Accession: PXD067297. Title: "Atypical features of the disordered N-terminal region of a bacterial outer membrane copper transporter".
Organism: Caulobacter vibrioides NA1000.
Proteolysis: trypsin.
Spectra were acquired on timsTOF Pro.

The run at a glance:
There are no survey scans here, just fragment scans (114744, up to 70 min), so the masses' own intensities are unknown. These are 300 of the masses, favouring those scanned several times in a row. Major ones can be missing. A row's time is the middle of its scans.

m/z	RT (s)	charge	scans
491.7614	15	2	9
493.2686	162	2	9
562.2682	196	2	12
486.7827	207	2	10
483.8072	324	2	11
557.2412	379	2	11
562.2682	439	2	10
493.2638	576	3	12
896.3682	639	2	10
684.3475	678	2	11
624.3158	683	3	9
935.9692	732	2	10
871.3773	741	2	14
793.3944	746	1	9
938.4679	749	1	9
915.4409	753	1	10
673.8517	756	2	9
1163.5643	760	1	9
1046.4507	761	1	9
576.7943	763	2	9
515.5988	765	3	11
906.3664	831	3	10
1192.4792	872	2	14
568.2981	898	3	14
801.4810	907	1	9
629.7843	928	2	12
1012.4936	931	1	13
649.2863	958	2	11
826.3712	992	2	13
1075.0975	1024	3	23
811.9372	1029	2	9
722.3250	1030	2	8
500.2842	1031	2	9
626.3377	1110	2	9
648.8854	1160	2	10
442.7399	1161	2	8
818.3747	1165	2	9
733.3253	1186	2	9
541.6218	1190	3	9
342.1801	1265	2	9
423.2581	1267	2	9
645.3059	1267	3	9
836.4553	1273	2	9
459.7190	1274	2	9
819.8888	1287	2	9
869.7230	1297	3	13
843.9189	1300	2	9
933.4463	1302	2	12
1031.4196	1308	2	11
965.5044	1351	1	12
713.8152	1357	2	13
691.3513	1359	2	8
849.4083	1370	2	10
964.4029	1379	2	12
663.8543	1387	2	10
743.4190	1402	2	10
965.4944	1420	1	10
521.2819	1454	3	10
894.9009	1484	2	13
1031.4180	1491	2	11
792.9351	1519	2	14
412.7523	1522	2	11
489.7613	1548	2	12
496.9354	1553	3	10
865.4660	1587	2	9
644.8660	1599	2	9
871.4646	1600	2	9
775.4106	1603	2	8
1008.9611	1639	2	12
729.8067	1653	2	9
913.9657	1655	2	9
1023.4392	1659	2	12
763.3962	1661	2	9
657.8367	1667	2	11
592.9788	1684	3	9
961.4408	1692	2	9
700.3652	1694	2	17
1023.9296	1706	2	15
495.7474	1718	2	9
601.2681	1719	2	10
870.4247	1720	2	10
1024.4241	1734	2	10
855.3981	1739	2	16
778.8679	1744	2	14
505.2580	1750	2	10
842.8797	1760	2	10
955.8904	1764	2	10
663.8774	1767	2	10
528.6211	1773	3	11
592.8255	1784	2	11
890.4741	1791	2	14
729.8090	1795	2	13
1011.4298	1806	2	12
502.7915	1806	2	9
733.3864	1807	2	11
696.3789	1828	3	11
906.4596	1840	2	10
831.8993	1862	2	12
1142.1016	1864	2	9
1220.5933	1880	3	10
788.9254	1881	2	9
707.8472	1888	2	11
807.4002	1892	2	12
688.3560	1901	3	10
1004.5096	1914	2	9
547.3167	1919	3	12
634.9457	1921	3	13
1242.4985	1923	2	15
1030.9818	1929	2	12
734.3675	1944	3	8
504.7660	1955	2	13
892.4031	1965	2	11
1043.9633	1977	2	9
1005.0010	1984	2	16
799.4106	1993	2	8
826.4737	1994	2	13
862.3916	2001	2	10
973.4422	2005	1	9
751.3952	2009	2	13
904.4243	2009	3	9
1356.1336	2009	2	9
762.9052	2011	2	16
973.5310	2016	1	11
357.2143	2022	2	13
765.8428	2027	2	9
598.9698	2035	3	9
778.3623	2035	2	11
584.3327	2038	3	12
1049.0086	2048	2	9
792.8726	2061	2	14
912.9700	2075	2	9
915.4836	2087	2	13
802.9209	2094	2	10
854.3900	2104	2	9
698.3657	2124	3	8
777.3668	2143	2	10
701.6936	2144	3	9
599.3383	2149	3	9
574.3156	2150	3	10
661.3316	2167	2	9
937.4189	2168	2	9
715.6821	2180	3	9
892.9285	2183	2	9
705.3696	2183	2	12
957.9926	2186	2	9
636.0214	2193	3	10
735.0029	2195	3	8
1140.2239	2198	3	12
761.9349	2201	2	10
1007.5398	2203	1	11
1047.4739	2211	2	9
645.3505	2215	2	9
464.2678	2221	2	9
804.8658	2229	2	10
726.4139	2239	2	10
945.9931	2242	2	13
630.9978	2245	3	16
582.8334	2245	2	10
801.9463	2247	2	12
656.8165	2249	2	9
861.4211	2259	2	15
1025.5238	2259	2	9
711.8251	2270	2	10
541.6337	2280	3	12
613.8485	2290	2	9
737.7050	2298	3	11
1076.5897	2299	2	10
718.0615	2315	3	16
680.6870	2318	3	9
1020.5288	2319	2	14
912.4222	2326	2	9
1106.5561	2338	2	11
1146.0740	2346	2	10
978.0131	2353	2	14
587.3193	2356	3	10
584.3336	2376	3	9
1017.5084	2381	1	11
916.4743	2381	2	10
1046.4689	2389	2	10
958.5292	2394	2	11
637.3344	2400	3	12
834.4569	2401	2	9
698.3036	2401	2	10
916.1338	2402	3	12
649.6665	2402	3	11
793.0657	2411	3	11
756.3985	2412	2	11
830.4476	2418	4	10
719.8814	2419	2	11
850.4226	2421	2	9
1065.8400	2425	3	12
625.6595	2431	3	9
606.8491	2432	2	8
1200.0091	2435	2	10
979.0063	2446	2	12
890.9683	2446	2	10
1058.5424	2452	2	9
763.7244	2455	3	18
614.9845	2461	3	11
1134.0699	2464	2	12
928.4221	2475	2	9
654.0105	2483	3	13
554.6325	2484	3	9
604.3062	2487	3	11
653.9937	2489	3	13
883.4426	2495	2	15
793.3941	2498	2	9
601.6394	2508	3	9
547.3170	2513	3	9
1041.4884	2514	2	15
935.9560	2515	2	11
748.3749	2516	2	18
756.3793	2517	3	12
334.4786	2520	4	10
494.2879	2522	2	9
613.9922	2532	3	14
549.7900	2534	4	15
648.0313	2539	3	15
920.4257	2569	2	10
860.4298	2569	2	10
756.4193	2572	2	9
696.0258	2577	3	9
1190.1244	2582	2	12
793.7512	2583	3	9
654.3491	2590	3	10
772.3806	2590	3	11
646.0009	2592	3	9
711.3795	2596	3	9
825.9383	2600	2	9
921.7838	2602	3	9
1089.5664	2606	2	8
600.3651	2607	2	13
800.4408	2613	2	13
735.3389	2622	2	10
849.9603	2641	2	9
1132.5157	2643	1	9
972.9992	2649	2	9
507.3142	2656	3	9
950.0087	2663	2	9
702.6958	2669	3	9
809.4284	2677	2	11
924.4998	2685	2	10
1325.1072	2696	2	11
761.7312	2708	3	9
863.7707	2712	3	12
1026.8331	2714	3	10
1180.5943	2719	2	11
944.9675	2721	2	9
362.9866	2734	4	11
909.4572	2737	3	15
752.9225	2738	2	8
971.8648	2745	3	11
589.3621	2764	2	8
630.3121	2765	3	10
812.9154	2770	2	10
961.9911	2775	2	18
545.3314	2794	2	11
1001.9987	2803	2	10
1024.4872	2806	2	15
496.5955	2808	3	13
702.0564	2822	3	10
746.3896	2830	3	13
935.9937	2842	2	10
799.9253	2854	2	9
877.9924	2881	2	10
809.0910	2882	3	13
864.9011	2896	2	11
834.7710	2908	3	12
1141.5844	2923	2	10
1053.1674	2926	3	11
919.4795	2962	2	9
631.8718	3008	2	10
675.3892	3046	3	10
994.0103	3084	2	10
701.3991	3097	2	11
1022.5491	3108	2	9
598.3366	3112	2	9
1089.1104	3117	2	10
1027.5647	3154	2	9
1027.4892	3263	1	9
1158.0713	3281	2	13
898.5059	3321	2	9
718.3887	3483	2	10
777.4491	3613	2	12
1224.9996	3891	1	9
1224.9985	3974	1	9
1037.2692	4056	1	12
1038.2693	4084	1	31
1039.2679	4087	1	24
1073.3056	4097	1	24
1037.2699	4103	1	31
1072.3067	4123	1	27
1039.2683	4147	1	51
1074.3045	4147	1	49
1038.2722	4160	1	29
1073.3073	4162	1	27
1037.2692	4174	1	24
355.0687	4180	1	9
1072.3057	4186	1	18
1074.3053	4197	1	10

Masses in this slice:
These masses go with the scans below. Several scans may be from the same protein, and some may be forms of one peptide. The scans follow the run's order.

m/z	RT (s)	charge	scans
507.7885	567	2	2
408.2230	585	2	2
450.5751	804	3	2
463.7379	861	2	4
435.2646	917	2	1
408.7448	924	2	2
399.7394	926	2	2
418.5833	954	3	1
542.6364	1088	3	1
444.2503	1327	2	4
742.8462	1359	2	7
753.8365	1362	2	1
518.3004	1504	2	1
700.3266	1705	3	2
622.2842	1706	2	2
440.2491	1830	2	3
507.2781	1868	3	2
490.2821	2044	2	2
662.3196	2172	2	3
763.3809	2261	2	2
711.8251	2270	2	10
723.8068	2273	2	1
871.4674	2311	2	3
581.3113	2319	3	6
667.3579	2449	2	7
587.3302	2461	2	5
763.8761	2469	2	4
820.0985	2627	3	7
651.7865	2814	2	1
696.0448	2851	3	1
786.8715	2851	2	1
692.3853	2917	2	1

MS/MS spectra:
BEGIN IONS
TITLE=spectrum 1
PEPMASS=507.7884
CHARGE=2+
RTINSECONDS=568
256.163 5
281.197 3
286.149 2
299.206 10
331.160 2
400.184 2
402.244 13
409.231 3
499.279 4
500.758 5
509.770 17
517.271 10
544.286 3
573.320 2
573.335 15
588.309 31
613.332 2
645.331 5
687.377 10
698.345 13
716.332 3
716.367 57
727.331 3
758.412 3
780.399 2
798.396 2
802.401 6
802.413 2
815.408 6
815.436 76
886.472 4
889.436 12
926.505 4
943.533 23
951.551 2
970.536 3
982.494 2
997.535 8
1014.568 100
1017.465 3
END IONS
Proposed sequence: AKVQADVQR
P(correct): 99%
Protein: Outer membrane protein assembly factor BamA (bamA, A0A0H3C9L0)
Fragment assignments:
mz,ion
281.197,b3-H2O
286.149,y2-NH3
299.206,b3
402.244,y3
499.279,p-NH3 2+
517.271,y4
588.309,y5
613.332,b6
698.345,y6-H2O
716.367,y6
798.396,y7-NH3
815.436,y7
926.505,y8-NH3
943.533,y8
1014.568,p
Further peaks fit a co-eluting peptide: KGALTGPSQR/2 at m/z 507.79, with y5 544.286, y6 645.331, y7 758.412, y9 886.472

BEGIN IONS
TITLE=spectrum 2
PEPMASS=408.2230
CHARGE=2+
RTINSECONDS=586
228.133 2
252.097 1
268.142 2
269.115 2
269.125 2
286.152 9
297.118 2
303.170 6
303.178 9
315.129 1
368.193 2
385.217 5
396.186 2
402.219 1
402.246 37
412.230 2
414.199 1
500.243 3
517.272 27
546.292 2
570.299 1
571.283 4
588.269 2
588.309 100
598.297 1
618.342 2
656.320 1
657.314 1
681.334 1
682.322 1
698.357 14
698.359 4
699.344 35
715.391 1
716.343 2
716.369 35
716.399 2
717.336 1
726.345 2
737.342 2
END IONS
Against scan 1, the neutral mass is about 199.13 Da lighter. Shared peaks include that scan's y3, y4, y5 and y6. Moved by the same mass: scan 1's b6 to 414.199 (b4 here).
Proposed sequence: VQADVQR
P(correct): 99%
Protein: Outer membrane protein assembly factor BamA (bamA, A0A0H3C9L0)
Fragment assignments:
mz,ion
228.133,b2
286.152,y2-NH3
303.178,y2
315.129,int QAD
385.217,y3-NH3
396.186,b4-H2O
402.246,y3
414.199,b4
500.243,y4-NH3
517.272,y4
570.299,y5-H2O
571.283,y5-NH3
588.309,y5
698.357,y6-H2O
699.344,y6-NH3
716.369,y6

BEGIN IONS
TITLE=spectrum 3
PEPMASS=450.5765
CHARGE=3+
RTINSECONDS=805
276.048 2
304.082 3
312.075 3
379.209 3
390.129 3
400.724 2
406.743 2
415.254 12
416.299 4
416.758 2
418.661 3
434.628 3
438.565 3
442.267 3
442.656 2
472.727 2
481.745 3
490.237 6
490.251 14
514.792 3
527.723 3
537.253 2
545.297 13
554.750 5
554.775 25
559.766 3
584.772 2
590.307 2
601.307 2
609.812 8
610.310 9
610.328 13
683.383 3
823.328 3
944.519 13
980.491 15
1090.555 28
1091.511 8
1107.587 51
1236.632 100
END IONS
Proposed sequence: IEYDREQLRK
P(correct): 98%
Protein: Outer membrane protein assembly factor BamA (bamA, A0A0H3C9L0)
Fragment assignments:
mz,ion
406.743,y6-NH3 2+
415.254,y6 2+
416.299,y3
545.297,y8-H2O 2+
609.812,y9-H2O 2+
610.310,y9-NH3 2+
944.519,y7
1090.555,y8-NH3
1107.587,y8
1236.632,y9

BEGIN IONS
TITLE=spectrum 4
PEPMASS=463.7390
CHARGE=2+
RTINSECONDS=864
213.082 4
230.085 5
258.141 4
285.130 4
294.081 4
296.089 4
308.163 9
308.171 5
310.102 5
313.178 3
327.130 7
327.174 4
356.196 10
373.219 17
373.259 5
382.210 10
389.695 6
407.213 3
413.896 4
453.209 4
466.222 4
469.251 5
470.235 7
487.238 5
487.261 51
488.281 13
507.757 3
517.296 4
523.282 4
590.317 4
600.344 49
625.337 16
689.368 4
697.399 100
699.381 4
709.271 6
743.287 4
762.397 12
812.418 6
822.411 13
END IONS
Proposed sequence: NDPINPTR
P(correct): 99%
Protein: Outer membrane protein assembly factor BamA (bamA, A0A0H3C9L0)
Fragment assignments:
mz,ion
310.102,b3-NH3
327.130,b3
356.196,y3-NH3
373.219,y3
469.251,y4-H2O
470.235,y4-NH3
487.261,y4
600.344,y5
697.399,y6
812.418,y7

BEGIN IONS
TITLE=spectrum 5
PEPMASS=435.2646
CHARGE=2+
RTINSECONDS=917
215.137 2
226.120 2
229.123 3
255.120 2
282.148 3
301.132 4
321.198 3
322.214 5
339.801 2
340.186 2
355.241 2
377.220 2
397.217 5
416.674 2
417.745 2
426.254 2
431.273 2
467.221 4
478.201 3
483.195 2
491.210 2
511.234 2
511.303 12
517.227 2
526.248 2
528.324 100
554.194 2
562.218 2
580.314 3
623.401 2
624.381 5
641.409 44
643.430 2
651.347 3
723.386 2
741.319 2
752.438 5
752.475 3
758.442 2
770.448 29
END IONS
Proposed sequence: VELPQKR
P(correct): 98%
Protein: Outer membrane protein assembly factor BamA (bamA, A0A0H3C9L0)
Fragment assignments:
mz,ion
226.120,int PQ
229.123,b2
340.186,int ELP
377.220,y6-NH3 2+
426.254,p-H2O 2+
431.273,y3
511.303,y4-NH3
528.324,y4
624.381,y5-NH3
641.409,y5
752.438,y6-H2O
770.448,y6

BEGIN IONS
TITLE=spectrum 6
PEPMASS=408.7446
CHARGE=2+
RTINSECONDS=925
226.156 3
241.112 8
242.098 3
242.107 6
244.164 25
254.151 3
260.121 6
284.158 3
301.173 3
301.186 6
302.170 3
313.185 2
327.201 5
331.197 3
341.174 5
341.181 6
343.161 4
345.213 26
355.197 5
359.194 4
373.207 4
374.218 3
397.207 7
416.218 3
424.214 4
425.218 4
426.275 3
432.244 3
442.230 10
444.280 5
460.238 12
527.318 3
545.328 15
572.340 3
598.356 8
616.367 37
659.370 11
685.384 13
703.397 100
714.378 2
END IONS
Proposed sequence: ISATVTPK
P(correct): 99%
Protein: Outer membrane protein assembly factor BamA (bamA, A0A0H3C9L0)
Fragment assignments:
mz,ion
226.156,y2-H2O
244.164,y2
254.151,b3-H2O
284.158,int TVT-H2O
302.170,int TVT
327.201,y3-H2O
345.213,y3
355.197,b4-H2O
359.194,int SATV
373.207,b4
426.275,y4-H2O
444.280,y4
527.318,y5-H2O
545.328,y5
598.356,y6-H2O
616.367,y6
685.384,y7-H2O
703.397,y7

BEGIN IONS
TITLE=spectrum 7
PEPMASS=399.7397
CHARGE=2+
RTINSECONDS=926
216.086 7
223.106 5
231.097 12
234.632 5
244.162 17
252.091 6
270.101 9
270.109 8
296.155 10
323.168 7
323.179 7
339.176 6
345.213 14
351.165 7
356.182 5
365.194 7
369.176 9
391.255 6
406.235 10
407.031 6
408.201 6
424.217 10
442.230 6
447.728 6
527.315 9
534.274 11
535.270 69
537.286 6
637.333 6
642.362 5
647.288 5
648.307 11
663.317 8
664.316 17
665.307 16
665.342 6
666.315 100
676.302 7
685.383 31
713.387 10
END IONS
Proposed sequence: ISAT[Dehydrated]VTPK
P(correct): 35%
Protein: Outer membrane protein assembly factor BamA (bamA, A0A0H3C9L0), if the peptide is right
Fragment assignments:
mz,ion
244.162,y2
345.213,y3
527.315,y5
685.383,y7

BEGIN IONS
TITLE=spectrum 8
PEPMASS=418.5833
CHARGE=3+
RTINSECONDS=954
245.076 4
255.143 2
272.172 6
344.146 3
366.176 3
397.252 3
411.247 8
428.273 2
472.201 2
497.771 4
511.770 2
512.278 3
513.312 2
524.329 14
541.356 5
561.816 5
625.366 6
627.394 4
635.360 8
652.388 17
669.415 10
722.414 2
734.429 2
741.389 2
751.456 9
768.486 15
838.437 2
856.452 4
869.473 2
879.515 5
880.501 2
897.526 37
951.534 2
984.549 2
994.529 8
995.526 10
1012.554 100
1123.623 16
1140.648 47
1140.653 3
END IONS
Proposed sequence: LKDEVQIRPR
P(correct): 99%
Protein: Outer membrane protein assembly factor BamA (bamA, A0A0H3C9L0)
Fragment assignments:
mz,ion
245.076,int DE
255.143,y2-NH3
272.172,y2
344.146,int DEV
411.247,y3-NH3
428.273,y3
472.201,int DEVQ
497.771,y8-H2O 2+
524.329,y4-NH3
541.356,y4
652.388,y5-NH3
669.415,y5
751.456,y6-NH3
768.486,y6
879.515,y7-H2O
880.501,y7-NH3
897.526,y7
995.526,y8-NH3
1012.554,y8
1123.623,y9-NH3
1140.648,y9

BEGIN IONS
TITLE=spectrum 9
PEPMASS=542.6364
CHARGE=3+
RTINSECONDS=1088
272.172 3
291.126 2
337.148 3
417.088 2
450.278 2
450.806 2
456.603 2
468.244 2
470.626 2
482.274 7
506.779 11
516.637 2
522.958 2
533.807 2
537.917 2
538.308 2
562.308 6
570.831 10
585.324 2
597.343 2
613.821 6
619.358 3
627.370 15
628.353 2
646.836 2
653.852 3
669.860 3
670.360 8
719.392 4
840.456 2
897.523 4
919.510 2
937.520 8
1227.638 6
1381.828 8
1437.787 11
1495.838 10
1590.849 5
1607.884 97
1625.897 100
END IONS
Proposed sequence: EDKLKDEVQIRPR
P(correct): 99%
Protein: Outer membrane protein assembly factor BamA (bamA, A0A0H3C9L0)
Fragment assignments:
mz,ion
272.172,y2
468.244,b4-H2O
506.779,y8 2+
562.308,y9-NH3 2+
570.831,y9 2+
627.370,y10 2+
897.523,y7
1381.828,y11
1625.897,p

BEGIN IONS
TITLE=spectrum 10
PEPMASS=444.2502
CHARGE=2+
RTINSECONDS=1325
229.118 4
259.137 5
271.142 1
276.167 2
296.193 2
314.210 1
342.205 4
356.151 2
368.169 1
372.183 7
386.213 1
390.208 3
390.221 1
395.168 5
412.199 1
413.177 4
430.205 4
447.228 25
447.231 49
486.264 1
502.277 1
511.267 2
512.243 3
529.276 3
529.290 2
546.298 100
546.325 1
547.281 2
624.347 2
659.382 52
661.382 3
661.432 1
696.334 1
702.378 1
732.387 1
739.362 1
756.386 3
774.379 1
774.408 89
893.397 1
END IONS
Proposed sequence: IDIVGNTR
P(correct): 99%
Protein: Outer membrane protein assembly factor BamA (bamA, A0A0H3C9L0)
Fragment assignments:
mz,ion
229.118,b2
259.137,y2-NH3
271.142,int VGN
276.167,y2
314.210,a3
342.205,b3
390.208,y3
430.205,y4-NH3
447.231,y4
529.276,y5-NH3
546.298,y5
659.382,y6
774.408,y7

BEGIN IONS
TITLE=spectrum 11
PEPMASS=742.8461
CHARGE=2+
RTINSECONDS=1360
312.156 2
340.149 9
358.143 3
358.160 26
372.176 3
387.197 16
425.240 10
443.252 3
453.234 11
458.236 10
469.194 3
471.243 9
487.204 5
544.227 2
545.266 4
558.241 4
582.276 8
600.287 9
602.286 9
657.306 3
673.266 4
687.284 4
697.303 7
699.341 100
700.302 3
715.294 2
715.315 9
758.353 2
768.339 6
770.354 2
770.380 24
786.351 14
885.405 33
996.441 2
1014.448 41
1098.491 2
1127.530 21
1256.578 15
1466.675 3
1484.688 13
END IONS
Proposed sequence: EVEIEDAPGSAPDR
P(correct): 99%
Protein: Outer membrane protein assembly factor BamA (bamA, A0A0H3C9L0)
Fragment assignments:
mz,ion
340.149,b3-H2O
358.160,b3
372.176,int EIE
387.197,y3
443.252,a4
453.234,b4-H2O
458.236,y4
471.243,b4
487.204,int EIED
545.266,y5
582.276,b5-H2O
600.287,b5
602.286,y6
697.303,b6-H2O
699.341,y7
715.315,b6
758.353,a7
768.339,b7-H2O
770.380,y8
786.351,b7
885.405,y9
996.441,y10-H2O
1014.448,y10
1098.491,b11
1127.530,y11
1256.578,y12
1484.688,p

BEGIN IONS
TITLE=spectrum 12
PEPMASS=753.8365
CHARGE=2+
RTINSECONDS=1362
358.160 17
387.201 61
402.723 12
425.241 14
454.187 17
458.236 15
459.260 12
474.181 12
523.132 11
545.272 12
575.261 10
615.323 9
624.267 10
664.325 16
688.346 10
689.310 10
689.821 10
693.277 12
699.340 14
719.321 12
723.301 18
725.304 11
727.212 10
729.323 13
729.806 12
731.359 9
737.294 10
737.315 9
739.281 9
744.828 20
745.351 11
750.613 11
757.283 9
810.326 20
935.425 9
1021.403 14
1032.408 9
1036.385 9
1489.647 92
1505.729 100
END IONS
Against scan 11, this peptide measures about 21.98 Da heavier. Recurring here: scan 11's b3, y3, y4, y5 and y7. Shifted by that mass: that scan's b6 to 737.294.
Proposed sequence: EVEIEDAPGSAPDR and a sodium ion in place of a proton (+21.982 Da), position not fixed by the fragments
P(correct): 90%
Protein: Outer membrane protein assembly factor BamA (bamA, A0A0H3C9L0)
Fragment assignments:
mz,ion
358.160,b3
387.201,y3
458.236,y4
545.272,y5
575.261,y11 2+
689.310,y13 2+
699.340,y7
737.294,b6
744.828,p-H2O 2+

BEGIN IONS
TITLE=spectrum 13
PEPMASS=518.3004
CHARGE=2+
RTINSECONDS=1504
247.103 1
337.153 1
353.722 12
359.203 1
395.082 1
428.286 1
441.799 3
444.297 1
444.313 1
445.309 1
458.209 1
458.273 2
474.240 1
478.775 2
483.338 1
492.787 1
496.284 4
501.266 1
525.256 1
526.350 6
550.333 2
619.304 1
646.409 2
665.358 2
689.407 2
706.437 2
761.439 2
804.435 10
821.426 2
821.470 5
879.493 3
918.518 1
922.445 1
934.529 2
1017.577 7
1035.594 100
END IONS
Proposed sequence: TLDYVLRR
P(correct): 99%
Protein: Outer membrane protein assembly factor BamA (bamA, A0A0H3C9L0)
Fragment assignments:
mz,ion
353.722,y5 2+
444.297,y3
526.350,y4-NH3
689.407,y5-NH3
706.437,y5
804.435,y6-NH3
821.470,y6
934.529,y7
1035.594,p

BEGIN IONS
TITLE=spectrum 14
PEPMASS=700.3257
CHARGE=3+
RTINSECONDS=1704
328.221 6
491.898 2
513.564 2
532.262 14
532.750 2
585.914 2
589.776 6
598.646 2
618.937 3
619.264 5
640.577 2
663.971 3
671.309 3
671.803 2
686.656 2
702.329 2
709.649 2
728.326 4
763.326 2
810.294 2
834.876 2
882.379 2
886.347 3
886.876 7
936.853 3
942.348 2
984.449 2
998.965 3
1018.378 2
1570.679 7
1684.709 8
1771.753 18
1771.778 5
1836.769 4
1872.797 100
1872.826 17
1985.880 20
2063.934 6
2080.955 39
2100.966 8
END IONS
Proposed sequence: ILTSNDNYDPDRIEYDR
P(correct): 99%
Protein: Outer membrane protein assembly factor BamA (bamA, A0A0H3C9L0)
Fragment assignments:
mz,ion
328.221,b3
532.262,y8 2+
589.776,y9 2+
671.309,y10 2+
728.326,y11 2+
984.449,y16-H2O 2+
1570.679,y12
1684.709,y13
1771.753,y14
1872.797,y15
1985.880,y16

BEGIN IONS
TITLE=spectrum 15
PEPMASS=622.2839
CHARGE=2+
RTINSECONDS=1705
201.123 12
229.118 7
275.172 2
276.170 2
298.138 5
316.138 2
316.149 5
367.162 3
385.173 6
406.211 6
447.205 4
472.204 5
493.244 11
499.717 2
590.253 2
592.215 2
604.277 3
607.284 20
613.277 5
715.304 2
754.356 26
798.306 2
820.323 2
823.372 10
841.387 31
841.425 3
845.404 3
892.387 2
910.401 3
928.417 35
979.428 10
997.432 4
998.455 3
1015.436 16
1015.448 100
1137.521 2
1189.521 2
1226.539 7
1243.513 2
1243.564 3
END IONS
Proposed sequence: DISSSFNSMGAK
P(correct): 99%
Protein: Outer membrane protein assembly factor BamA (bamA, A0A0H3C9L0)
Fragment assignments:
mz,ion
201.123,a2
229.118,b2
275.172,y3
298.138,b3-H2O
316.149,b3
385.173,b4-H2O
406.211,y4
472.204,b5-H2O
493.244,y5
499.717,y10-NH3 2+
607.284,y6
613.277,p-H2O 2+
754.356,y7
823.372,y8-H2O
841.387,y8
910.401,y9-H2O
928.417,y9
997.432,y10-H2O
1015.448,y10
1243.564,p

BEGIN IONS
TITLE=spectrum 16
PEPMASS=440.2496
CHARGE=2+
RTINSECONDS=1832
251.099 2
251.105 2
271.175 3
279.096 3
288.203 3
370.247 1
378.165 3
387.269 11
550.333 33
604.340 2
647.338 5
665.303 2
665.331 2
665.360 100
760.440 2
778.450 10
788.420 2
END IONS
Compared with scan 13, the neutral mass is about 156.10 Da lighter. Shifted by that mass: that scan's y3 to 288.203 (y2 here), y5 to 550.333 (y4 here), y6 to 665.360 (y5 here).
Proposed sequence: TLDYVLR
P(correct): 99%
Protein: Outer membrane protein assembly factor BamA (bamA, A0A0H3C9L0)
Fragment assignments:
mz,ion
271.175,y2-NH3
279.096,int DY
288.203,y2
370.247,y3-NH3
378.165,int DYV
387.269,y3
550.333,y4
647.338,y5-H2O
665.360,y5
760.440,y6-H2O
778.450,y6

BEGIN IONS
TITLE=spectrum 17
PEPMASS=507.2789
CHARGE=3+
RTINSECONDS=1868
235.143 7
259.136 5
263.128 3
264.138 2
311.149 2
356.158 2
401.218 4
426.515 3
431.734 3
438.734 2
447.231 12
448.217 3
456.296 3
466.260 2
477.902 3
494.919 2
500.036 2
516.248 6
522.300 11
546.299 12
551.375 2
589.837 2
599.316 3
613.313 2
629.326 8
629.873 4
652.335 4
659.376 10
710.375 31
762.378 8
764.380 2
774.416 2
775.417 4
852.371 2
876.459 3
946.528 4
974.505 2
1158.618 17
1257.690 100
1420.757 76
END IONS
Compared with scan 10, the neutral mass is about 632.33 Da heavier. Recurring here: scan 10's y4, y5, y6 and y7.
Proposed sequence: VYVDRIDIVGNTR
P(correct): 99%
Protein: Outer membrane protein assembly factor BamA (bamA, A0A0H3C9L0)
Fragment assignments:
mz,ion
235.143,a2
259.136,y2-NH3
447.231,y4
522.300,y9 2+
546.299,y5
659.376,y6
774.416,y7
1158.618,y10
1257.690,y11
1420.757,y12

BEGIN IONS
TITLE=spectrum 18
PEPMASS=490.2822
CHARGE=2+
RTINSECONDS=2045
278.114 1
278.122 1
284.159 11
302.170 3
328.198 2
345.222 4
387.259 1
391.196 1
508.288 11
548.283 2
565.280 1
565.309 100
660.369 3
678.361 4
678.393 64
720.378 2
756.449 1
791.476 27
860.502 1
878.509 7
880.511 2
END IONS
Proposed sequence: TSLIGYGLR
P(correct): 99%
Protein: Outer membrane protein assembly factor BamA (bamA, A0A0H3C9L0)
Fragment assignments:
mz,ion
278.114,int GYG
284.159,b3-H2O
302.170,b3
328.198,y3-NH3
345.222,y3
391.196,int IGYG
508.288,y4
548.283,y5-NH3
565.309,y5
678.393,y6
791.476,y7
860.502,y8-H2O
878.509,y8

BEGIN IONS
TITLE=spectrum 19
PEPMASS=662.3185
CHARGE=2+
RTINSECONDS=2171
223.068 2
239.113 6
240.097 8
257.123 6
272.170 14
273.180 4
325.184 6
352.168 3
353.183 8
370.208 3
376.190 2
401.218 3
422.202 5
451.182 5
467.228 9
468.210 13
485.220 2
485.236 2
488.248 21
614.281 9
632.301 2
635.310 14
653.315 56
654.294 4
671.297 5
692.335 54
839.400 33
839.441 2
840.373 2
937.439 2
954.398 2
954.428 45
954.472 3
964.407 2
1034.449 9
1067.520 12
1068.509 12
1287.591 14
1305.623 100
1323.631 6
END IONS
Proposed sequence: QQIDFGFSEPR
P(correct): 99%
Protein: Outer membrane protein assembly factor BamA (bamA, A0A0H3C9L0)
Fragment assignments:
mz,ion
239.113,b2-H2O
240.097,b2-NH3
257.123,b2
272.170,y2
352.168,int FGF
353.183,b3-NH3
370.208,b3
401.218,y3
467.228,b4-H2O
468.210,b4-NH3
485.236,b4
488.248,y4
632.301,b5
635.310,y5
653.315,p-H2O 2+
692.335,y6
839.400,y7
954.428,y8
1034.449,b9-H2O
1067.520,y9
1323.631,p

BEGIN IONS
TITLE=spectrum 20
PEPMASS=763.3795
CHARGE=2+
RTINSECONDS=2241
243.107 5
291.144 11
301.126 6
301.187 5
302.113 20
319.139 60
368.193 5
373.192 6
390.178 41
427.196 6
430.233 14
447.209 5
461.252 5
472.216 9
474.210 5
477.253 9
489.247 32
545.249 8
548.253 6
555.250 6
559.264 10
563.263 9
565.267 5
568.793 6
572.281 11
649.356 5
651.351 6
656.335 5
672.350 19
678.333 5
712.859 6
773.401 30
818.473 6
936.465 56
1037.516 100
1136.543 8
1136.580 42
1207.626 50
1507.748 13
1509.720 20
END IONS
Proposed sequence: NGFAVTYTLEEGPK
P(correct): 99%
Protein: Outer membrane protein assembly factor BamA (bamA, A0A0H3C9L0)
Fragment assignments:
mz,ion
291.144,a3
301.126,b3-H2O
301.187,y3
302.113,b3-NH3
319.139,b3
390.178,b4
430.233,y4
461.252,a5
472.216,b5-NH3
489.247,b5
559.264,y5
568.793,y10 2+
572.281,b6-H2O
672.350,y6
773.401,y7
936.465,y8
1037.516,y9
1136.580,y10
1207.626,y11

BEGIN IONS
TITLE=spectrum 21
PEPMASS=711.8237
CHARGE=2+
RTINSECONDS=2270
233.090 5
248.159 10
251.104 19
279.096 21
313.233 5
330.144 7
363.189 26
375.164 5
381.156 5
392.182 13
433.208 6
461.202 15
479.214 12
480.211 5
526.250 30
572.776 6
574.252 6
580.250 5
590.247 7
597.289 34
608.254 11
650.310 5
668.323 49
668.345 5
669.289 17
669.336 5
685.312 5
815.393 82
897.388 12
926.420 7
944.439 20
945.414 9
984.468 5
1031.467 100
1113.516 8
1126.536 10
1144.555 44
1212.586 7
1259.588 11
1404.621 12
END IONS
Proposed sequence: YDLSEFAAYDTK
P(correct): 99%
Protein: Outer membrane protein assembly factor BamA (bamA, A0A0H3C9L0)
Fragment assignments:
mz,ion
248.159,y2
251.104,a2
279.096,b2
363.189,y3
392.182,b3
461.202,b4-H2O
479.214,b4
526.250,y4
572.776,y10 2+
580.250,y5-NH3
590.247,b5-H2O
597.289,y5
608.254,b5
650.310,y6-H2O
668.323,y6
815.393,y7
897.388,b8
926.420,y8-H2O
944.439,y8
1031.467,y9
1126.536,y10-H2O
1144.555,y10
1259.588,y11

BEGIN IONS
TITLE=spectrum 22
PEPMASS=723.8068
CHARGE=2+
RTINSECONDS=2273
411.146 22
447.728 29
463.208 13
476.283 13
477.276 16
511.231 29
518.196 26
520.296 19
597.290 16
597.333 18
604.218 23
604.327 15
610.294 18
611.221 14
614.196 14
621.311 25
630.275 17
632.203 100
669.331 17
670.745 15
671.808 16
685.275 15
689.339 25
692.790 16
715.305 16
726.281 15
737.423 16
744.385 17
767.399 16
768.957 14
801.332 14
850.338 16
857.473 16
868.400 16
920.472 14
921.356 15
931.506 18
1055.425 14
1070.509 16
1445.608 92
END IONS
Proposed sequence: YDLSEFAAYDTK with an aluminium ion in place of three protons (+23.958 Da); the site is not settled
P(correct): 40%
Protein: Outer membrane protein assembly factor BamA (bamA, A0A0H3C9L0), if the peptide is right
Fragment assignments:
mz,ion
597.290,y5
604.218,a5
614.196,b5-H2O
632.203,b5
715.305,p-NH3 2+
921.356,b8
1055.425,y9

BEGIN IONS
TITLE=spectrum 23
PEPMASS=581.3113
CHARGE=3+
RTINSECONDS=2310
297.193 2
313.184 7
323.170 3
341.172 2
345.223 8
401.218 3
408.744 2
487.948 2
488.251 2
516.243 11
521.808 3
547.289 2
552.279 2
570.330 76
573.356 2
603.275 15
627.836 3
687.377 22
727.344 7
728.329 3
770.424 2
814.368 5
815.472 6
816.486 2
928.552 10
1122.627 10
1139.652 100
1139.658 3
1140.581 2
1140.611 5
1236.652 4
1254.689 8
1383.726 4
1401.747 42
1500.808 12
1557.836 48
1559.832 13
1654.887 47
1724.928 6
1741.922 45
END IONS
Proposed sequence: SPGVFDPNIKDNLGLR
P(correct): 99%
Protein: Outer membrane protein assembly factor BamA (bamA, A0A0H3C9L0)
Fragment assignments:
mz,ion
323.170,b4-H2O
345.223,y3
401.218,int PGVF
488.251,b5
516.243,int PGVFD
521.808,y9 2+
570.330,y10 2+
603.275,b6
627.836,y11 2+
687.377,y6
770.424,y14-H2O 2+
814.368,b8
815.472,y7
928.552,y8
1122.627,y10-NH3
1139.652,y10
1236.652,y11-H2O
1254.689,y11
1383.726,y12-H2O
1401.747,y12
1500.808,y13
1557.836,y14
1654.887,y15
1741.922,p

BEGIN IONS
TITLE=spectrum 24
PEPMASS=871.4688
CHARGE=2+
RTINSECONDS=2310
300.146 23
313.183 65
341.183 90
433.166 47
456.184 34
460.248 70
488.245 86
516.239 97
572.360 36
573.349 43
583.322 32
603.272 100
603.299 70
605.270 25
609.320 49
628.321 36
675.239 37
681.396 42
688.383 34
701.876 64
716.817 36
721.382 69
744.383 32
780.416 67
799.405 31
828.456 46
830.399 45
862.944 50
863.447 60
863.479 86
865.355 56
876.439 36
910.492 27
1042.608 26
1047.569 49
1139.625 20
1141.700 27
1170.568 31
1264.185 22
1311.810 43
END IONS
Proposed sequence: SPGVFDPNIKDNLGLR
P(correct): 90%
Protein: Outer membrane protein assembly factor BamA (bamA, A0A0H3C9L0)
Fragment assignments:
mz,ion
313.183,a4
341.183,b4
488.245,b5
572.360,y5
603.272,b6
862.944,p-NH3 2+
863.447,p-NH3 2+ M+1
1042.608,y9
1170.568,b11

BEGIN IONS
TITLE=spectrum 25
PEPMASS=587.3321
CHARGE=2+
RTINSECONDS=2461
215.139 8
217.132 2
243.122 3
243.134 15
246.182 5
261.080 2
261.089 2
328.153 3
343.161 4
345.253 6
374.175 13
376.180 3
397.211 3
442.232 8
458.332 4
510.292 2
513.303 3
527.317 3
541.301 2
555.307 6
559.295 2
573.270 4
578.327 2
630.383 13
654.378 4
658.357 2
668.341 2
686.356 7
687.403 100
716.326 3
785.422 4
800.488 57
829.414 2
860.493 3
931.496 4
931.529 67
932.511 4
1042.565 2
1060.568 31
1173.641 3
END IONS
Proposed sequence: IEMLGGDLVVK
P(correct): 99%
Protein: Outer membrane protein assembly factor BamA (bamA, A0A0H3C9L0)
Fragment assignments:
mz,ion
215.139,a2
243.134,b2
246.182,y2
261.089,int EM
343.161,int LGGD
345.253,y3
374.175,b3
458.332,y4
578.327,p-H2O 2+
630.383,y6
687.403,y7
716.326,b7
800.488,y8
829.414,b8
931.529,y9
1042.565,y10-H2O
1060.568,y10

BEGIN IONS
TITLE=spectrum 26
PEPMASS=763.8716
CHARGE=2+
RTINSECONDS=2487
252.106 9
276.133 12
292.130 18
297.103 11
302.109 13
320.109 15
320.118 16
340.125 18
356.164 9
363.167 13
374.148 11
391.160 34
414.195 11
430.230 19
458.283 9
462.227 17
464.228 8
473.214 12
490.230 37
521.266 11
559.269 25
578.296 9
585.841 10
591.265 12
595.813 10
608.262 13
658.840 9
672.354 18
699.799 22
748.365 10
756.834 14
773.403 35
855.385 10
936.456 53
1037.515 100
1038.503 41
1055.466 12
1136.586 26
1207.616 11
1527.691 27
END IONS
Relative to scan 20, this peptide measures about 0.98 Da heavier. The peaks in common include that scan's y4, y5, y6, y7, y8, y9, y10 and y11. Shifted by that mass: scan 20's b3 to 320.118, b4 to 391.160, b5 to 490.230.
Proposed sequence: N[Deamidated]GFAVTYTLEEGPK
P(correct): 95%
Protein: Outer membrane protein assembly factor BamA (bamA, A0A0H3C9L0)
Fragment assignments:
mz,ion
276.133,int GFA
292.130,a3
302.109,b3-H2O
320.118,b3
363.167,a4
391.160,b4
430.230,y4
490.230,b5
559.269,y5
672.354,y6
773.403,y7
855.385,b8
936.456,y8
1037.515,y9
1136.586,y10
1207.616,y11

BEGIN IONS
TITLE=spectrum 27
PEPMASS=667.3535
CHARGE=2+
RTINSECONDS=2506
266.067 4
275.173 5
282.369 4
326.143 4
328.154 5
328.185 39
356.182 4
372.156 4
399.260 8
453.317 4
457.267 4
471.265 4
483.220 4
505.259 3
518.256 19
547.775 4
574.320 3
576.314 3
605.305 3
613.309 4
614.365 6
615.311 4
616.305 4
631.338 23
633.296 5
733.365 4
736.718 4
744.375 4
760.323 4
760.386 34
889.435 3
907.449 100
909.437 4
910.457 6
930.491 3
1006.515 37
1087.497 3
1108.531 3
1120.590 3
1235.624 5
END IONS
Proposed sequence: VDLVFEINEGAK
P(correct): 99%
Protein: Outer membrane protein assembly factor BamA (bamA, A0A0H3C9L0)
Fragment assignments:
mz,ion
275.173,y3
328.185,b3
518.256,y5
574.320,b5
631.338,y6
760.386,y7
889.435,y8-H2O
907.449,y8
930.491,b8
1006.515,y9

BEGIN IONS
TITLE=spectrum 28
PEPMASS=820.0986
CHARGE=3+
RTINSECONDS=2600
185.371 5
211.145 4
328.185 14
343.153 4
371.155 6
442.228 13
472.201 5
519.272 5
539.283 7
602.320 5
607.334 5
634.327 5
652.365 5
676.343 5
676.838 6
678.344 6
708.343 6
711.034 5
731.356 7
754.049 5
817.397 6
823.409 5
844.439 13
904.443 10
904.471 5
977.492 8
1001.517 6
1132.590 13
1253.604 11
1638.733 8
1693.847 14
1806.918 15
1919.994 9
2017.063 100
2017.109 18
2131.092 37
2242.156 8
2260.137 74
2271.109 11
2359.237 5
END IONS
Proposed sequence: VVENPIINQVVFEGNSSLKEDK
P(correct): 99%
Protein: Outer membrane protein assembly factor BamA (bamA, A0A0H3C9L0)
Fragment assignments:
mz,ion
211.145,int PI
328.185,b3
442.228,b4
519.272,y4
539.283,b5
652.365,b6
676.838,y12 2+
711.034,y19 3+
754.049,y20 3+
977.492,y9
1253.604,y11
1693.847,y15
1806.918,y16
1919.994,y17
2017.063,y18
2131.092,y19
2242.156,y20-H2O
2260.137,y20
2359.237,y21

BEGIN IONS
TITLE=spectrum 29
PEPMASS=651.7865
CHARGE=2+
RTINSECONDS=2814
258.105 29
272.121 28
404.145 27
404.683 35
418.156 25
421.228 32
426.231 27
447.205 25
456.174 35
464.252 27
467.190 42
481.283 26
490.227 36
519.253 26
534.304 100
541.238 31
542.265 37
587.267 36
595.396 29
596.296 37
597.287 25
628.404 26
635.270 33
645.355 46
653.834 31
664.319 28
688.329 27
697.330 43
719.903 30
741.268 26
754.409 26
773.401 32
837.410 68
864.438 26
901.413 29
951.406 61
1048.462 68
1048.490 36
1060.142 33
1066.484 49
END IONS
Proposed sequence: FGFPLTNDSSMS
P(correct): 80%
Protein: Outer membrane protein assembly factor BamA (bamA, A0A0H3C9L0), if the peptide is right
Fragment assignments:
mz,ion
741.268,y7
951.406,y9
1048.462,b10-H2O
1066.484,b10

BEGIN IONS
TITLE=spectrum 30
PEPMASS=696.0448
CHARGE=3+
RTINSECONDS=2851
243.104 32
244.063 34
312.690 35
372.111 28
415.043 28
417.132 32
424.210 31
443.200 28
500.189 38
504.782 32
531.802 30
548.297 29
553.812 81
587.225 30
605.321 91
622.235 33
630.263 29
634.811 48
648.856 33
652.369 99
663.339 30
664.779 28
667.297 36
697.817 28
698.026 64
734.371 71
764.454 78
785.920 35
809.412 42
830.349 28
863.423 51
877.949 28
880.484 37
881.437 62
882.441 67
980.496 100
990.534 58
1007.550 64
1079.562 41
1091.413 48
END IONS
Relative to scan 28, this peptide measures about 372.16 Da lighter. The peaks in common include scan 28's b6. Moved by the same mass: that scan's y9 to 605.321 (y6 here), y11 to 881.437 (y8 here).
Proposed sequence: VVENPIINQVVFEGNSSLK
P(correct): 90%
Protein: Outer membrane protein assembly factor BamA (bamA, A0A0H3C9L0)
Fragment assignments:
mz,ion
548.297,y5
605.321,y6
652.369,b6
734.371,y7
863.423,y8-H2O
881.437,y8
882.441,y8 M+1
980.496,y9
990.534,b9-NH3
1007.550,b9
1079.562,y10

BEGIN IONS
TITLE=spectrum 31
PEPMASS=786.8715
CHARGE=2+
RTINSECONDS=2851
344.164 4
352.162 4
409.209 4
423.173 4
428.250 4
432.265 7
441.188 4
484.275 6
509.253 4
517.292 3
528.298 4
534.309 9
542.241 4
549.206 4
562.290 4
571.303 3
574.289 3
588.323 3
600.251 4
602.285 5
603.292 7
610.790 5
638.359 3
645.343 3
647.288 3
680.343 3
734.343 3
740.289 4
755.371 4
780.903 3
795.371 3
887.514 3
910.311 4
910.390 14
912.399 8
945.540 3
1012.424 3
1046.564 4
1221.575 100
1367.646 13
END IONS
Proposed sequence: FGFPLTN[Deamidated]DSSMSLR
P(correct): 70%
Protein: Outer membrane protein assembly factor BamA (bamA, A0A0H3C9L0), if the peptide is right
Fragment assignments:
mz,ion
352.162,b3
542.241,int PLTN[Deamidated]D
602.285,y11-H2O 2+
645.343,b6-H2O
680.343,y6
795.371,y7
910.390,y8
1221.575,y11

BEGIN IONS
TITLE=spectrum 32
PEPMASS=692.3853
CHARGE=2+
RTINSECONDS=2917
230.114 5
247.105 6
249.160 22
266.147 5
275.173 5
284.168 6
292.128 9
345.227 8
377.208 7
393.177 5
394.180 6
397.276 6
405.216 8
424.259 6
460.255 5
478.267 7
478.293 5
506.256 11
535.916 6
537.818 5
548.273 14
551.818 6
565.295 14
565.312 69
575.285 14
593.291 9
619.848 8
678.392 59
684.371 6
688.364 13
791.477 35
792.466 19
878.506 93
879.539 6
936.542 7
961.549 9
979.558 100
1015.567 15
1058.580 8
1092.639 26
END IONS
Against scan 18, the neutral mass is about 404.21 Da heavier. The peaks in common include that scan's y3, y5, y6, y7 and y8.
Proposed sequence: GAYITSLIGYGLR
P(correct): 99%
Protein: Outer membrane protein assembly factor BamA (bamA, A0A0H3C9L0)
Fragment assignments:
mz,ion
292.128,b3
345.227,y3
405.216,b4
478.267,a5
506.256,b5
537.818,y10-H2O 2+
548.273,y5-NH3
565.295,a6
565.312,y5
575.285,b6-H2O
593.291,b6
619.848,y11-NH3 2+
678.392,y6
688.364,b7-H2O
791.477,y7
878.506,y8
961.549,y9-H2O
979.558,y9
1092.639,y10

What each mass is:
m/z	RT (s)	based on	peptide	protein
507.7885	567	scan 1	AKVQADVQR	bamA
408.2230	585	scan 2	VQADVQR	bamA
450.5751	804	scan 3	IEYDREQLRK	bamA
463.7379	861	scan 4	NDPINPTR	bamA
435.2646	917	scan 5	VELPQKR	bamA
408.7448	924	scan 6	ISATVTPK	bamA
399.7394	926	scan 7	ISAT[Dehydrated]VTPK (only a guess)	bamA, if the peptide is right
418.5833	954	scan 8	LKDEVQIRPR	bamA
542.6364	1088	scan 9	EDKLKDEVQIRPR	bamA
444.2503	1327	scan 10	IDIVGNTR	bamA
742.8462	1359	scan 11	EVEIEDAPGSAPDR	bamA
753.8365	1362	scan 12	EVEIEDAPGSAPDR + a sodium ion in place of a proton (+21.982 Da) (site open)	bamA
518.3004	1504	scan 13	TLDYVLRR	bamA
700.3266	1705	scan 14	ILTSNDNYDPDRIEYDR	bamA
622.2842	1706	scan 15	DISSSFNSMGAK	bamA
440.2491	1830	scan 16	TLDYVLR	bamA
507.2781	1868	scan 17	VYVDRIDIVGNTR	bamA
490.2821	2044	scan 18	TSLIGYGLR	bamA
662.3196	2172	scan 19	QQIDFGFSEPR	bamA
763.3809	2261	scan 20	NGFAVTYTLEEGPK	bamA
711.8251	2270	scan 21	YDLSEFAAYDTK	bamA
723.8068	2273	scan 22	YDLSEFAAYDTK, carrying an aluminium ion in place of three protons (+23.958 Da) at an undetermined site (only a guess)	bamA, if the peptide is right
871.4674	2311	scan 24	SPGVFDPNIKDNLGLR	bamA
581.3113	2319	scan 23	SPGVFDPNIKDNLGLR	bamA
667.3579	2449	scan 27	VDLVFEINEGAK	bamA
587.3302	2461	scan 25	IEMLGGDLVVK	bamA
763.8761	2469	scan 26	N[Deamidated]GFAVTYTLEEGPK	bamA
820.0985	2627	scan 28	VVENPIINQVVFEGNSSLKEDK	bamA
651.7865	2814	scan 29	FGFPLTNDSSMS (uncertain)	bamA, if the peptide is right
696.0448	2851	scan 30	VVENPIINQVVFEGNSSLK	bamA
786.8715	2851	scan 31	FGFPLTN[Deamidated]DSSMSLR (uncertain)	bamA, if the peptide is right
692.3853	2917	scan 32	GAYITSLIGYGLR	bamA

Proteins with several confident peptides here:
- Scans 1, 2, 3, 4, 5, 6, 8, 9, 10, 11, 12, 13, 14, 15, 16, 17, 18, 19, 20, 21, 23, 24, 25, 26, 27, 28, 30 and 32: 25 peptides of Outer membrane protein assembly factor BamA (bamA, A0A0H3C9L0). These scans cover residues 95-137, 143-151, 162-169, 171-189, 222-243, 267-280, 363-383, 413-426, 482-492, 509-520, 570-582, 587-594, 674-685 and 728-743 of its 787 residues. Scans 7, 22, 29 and 31 may belong here too.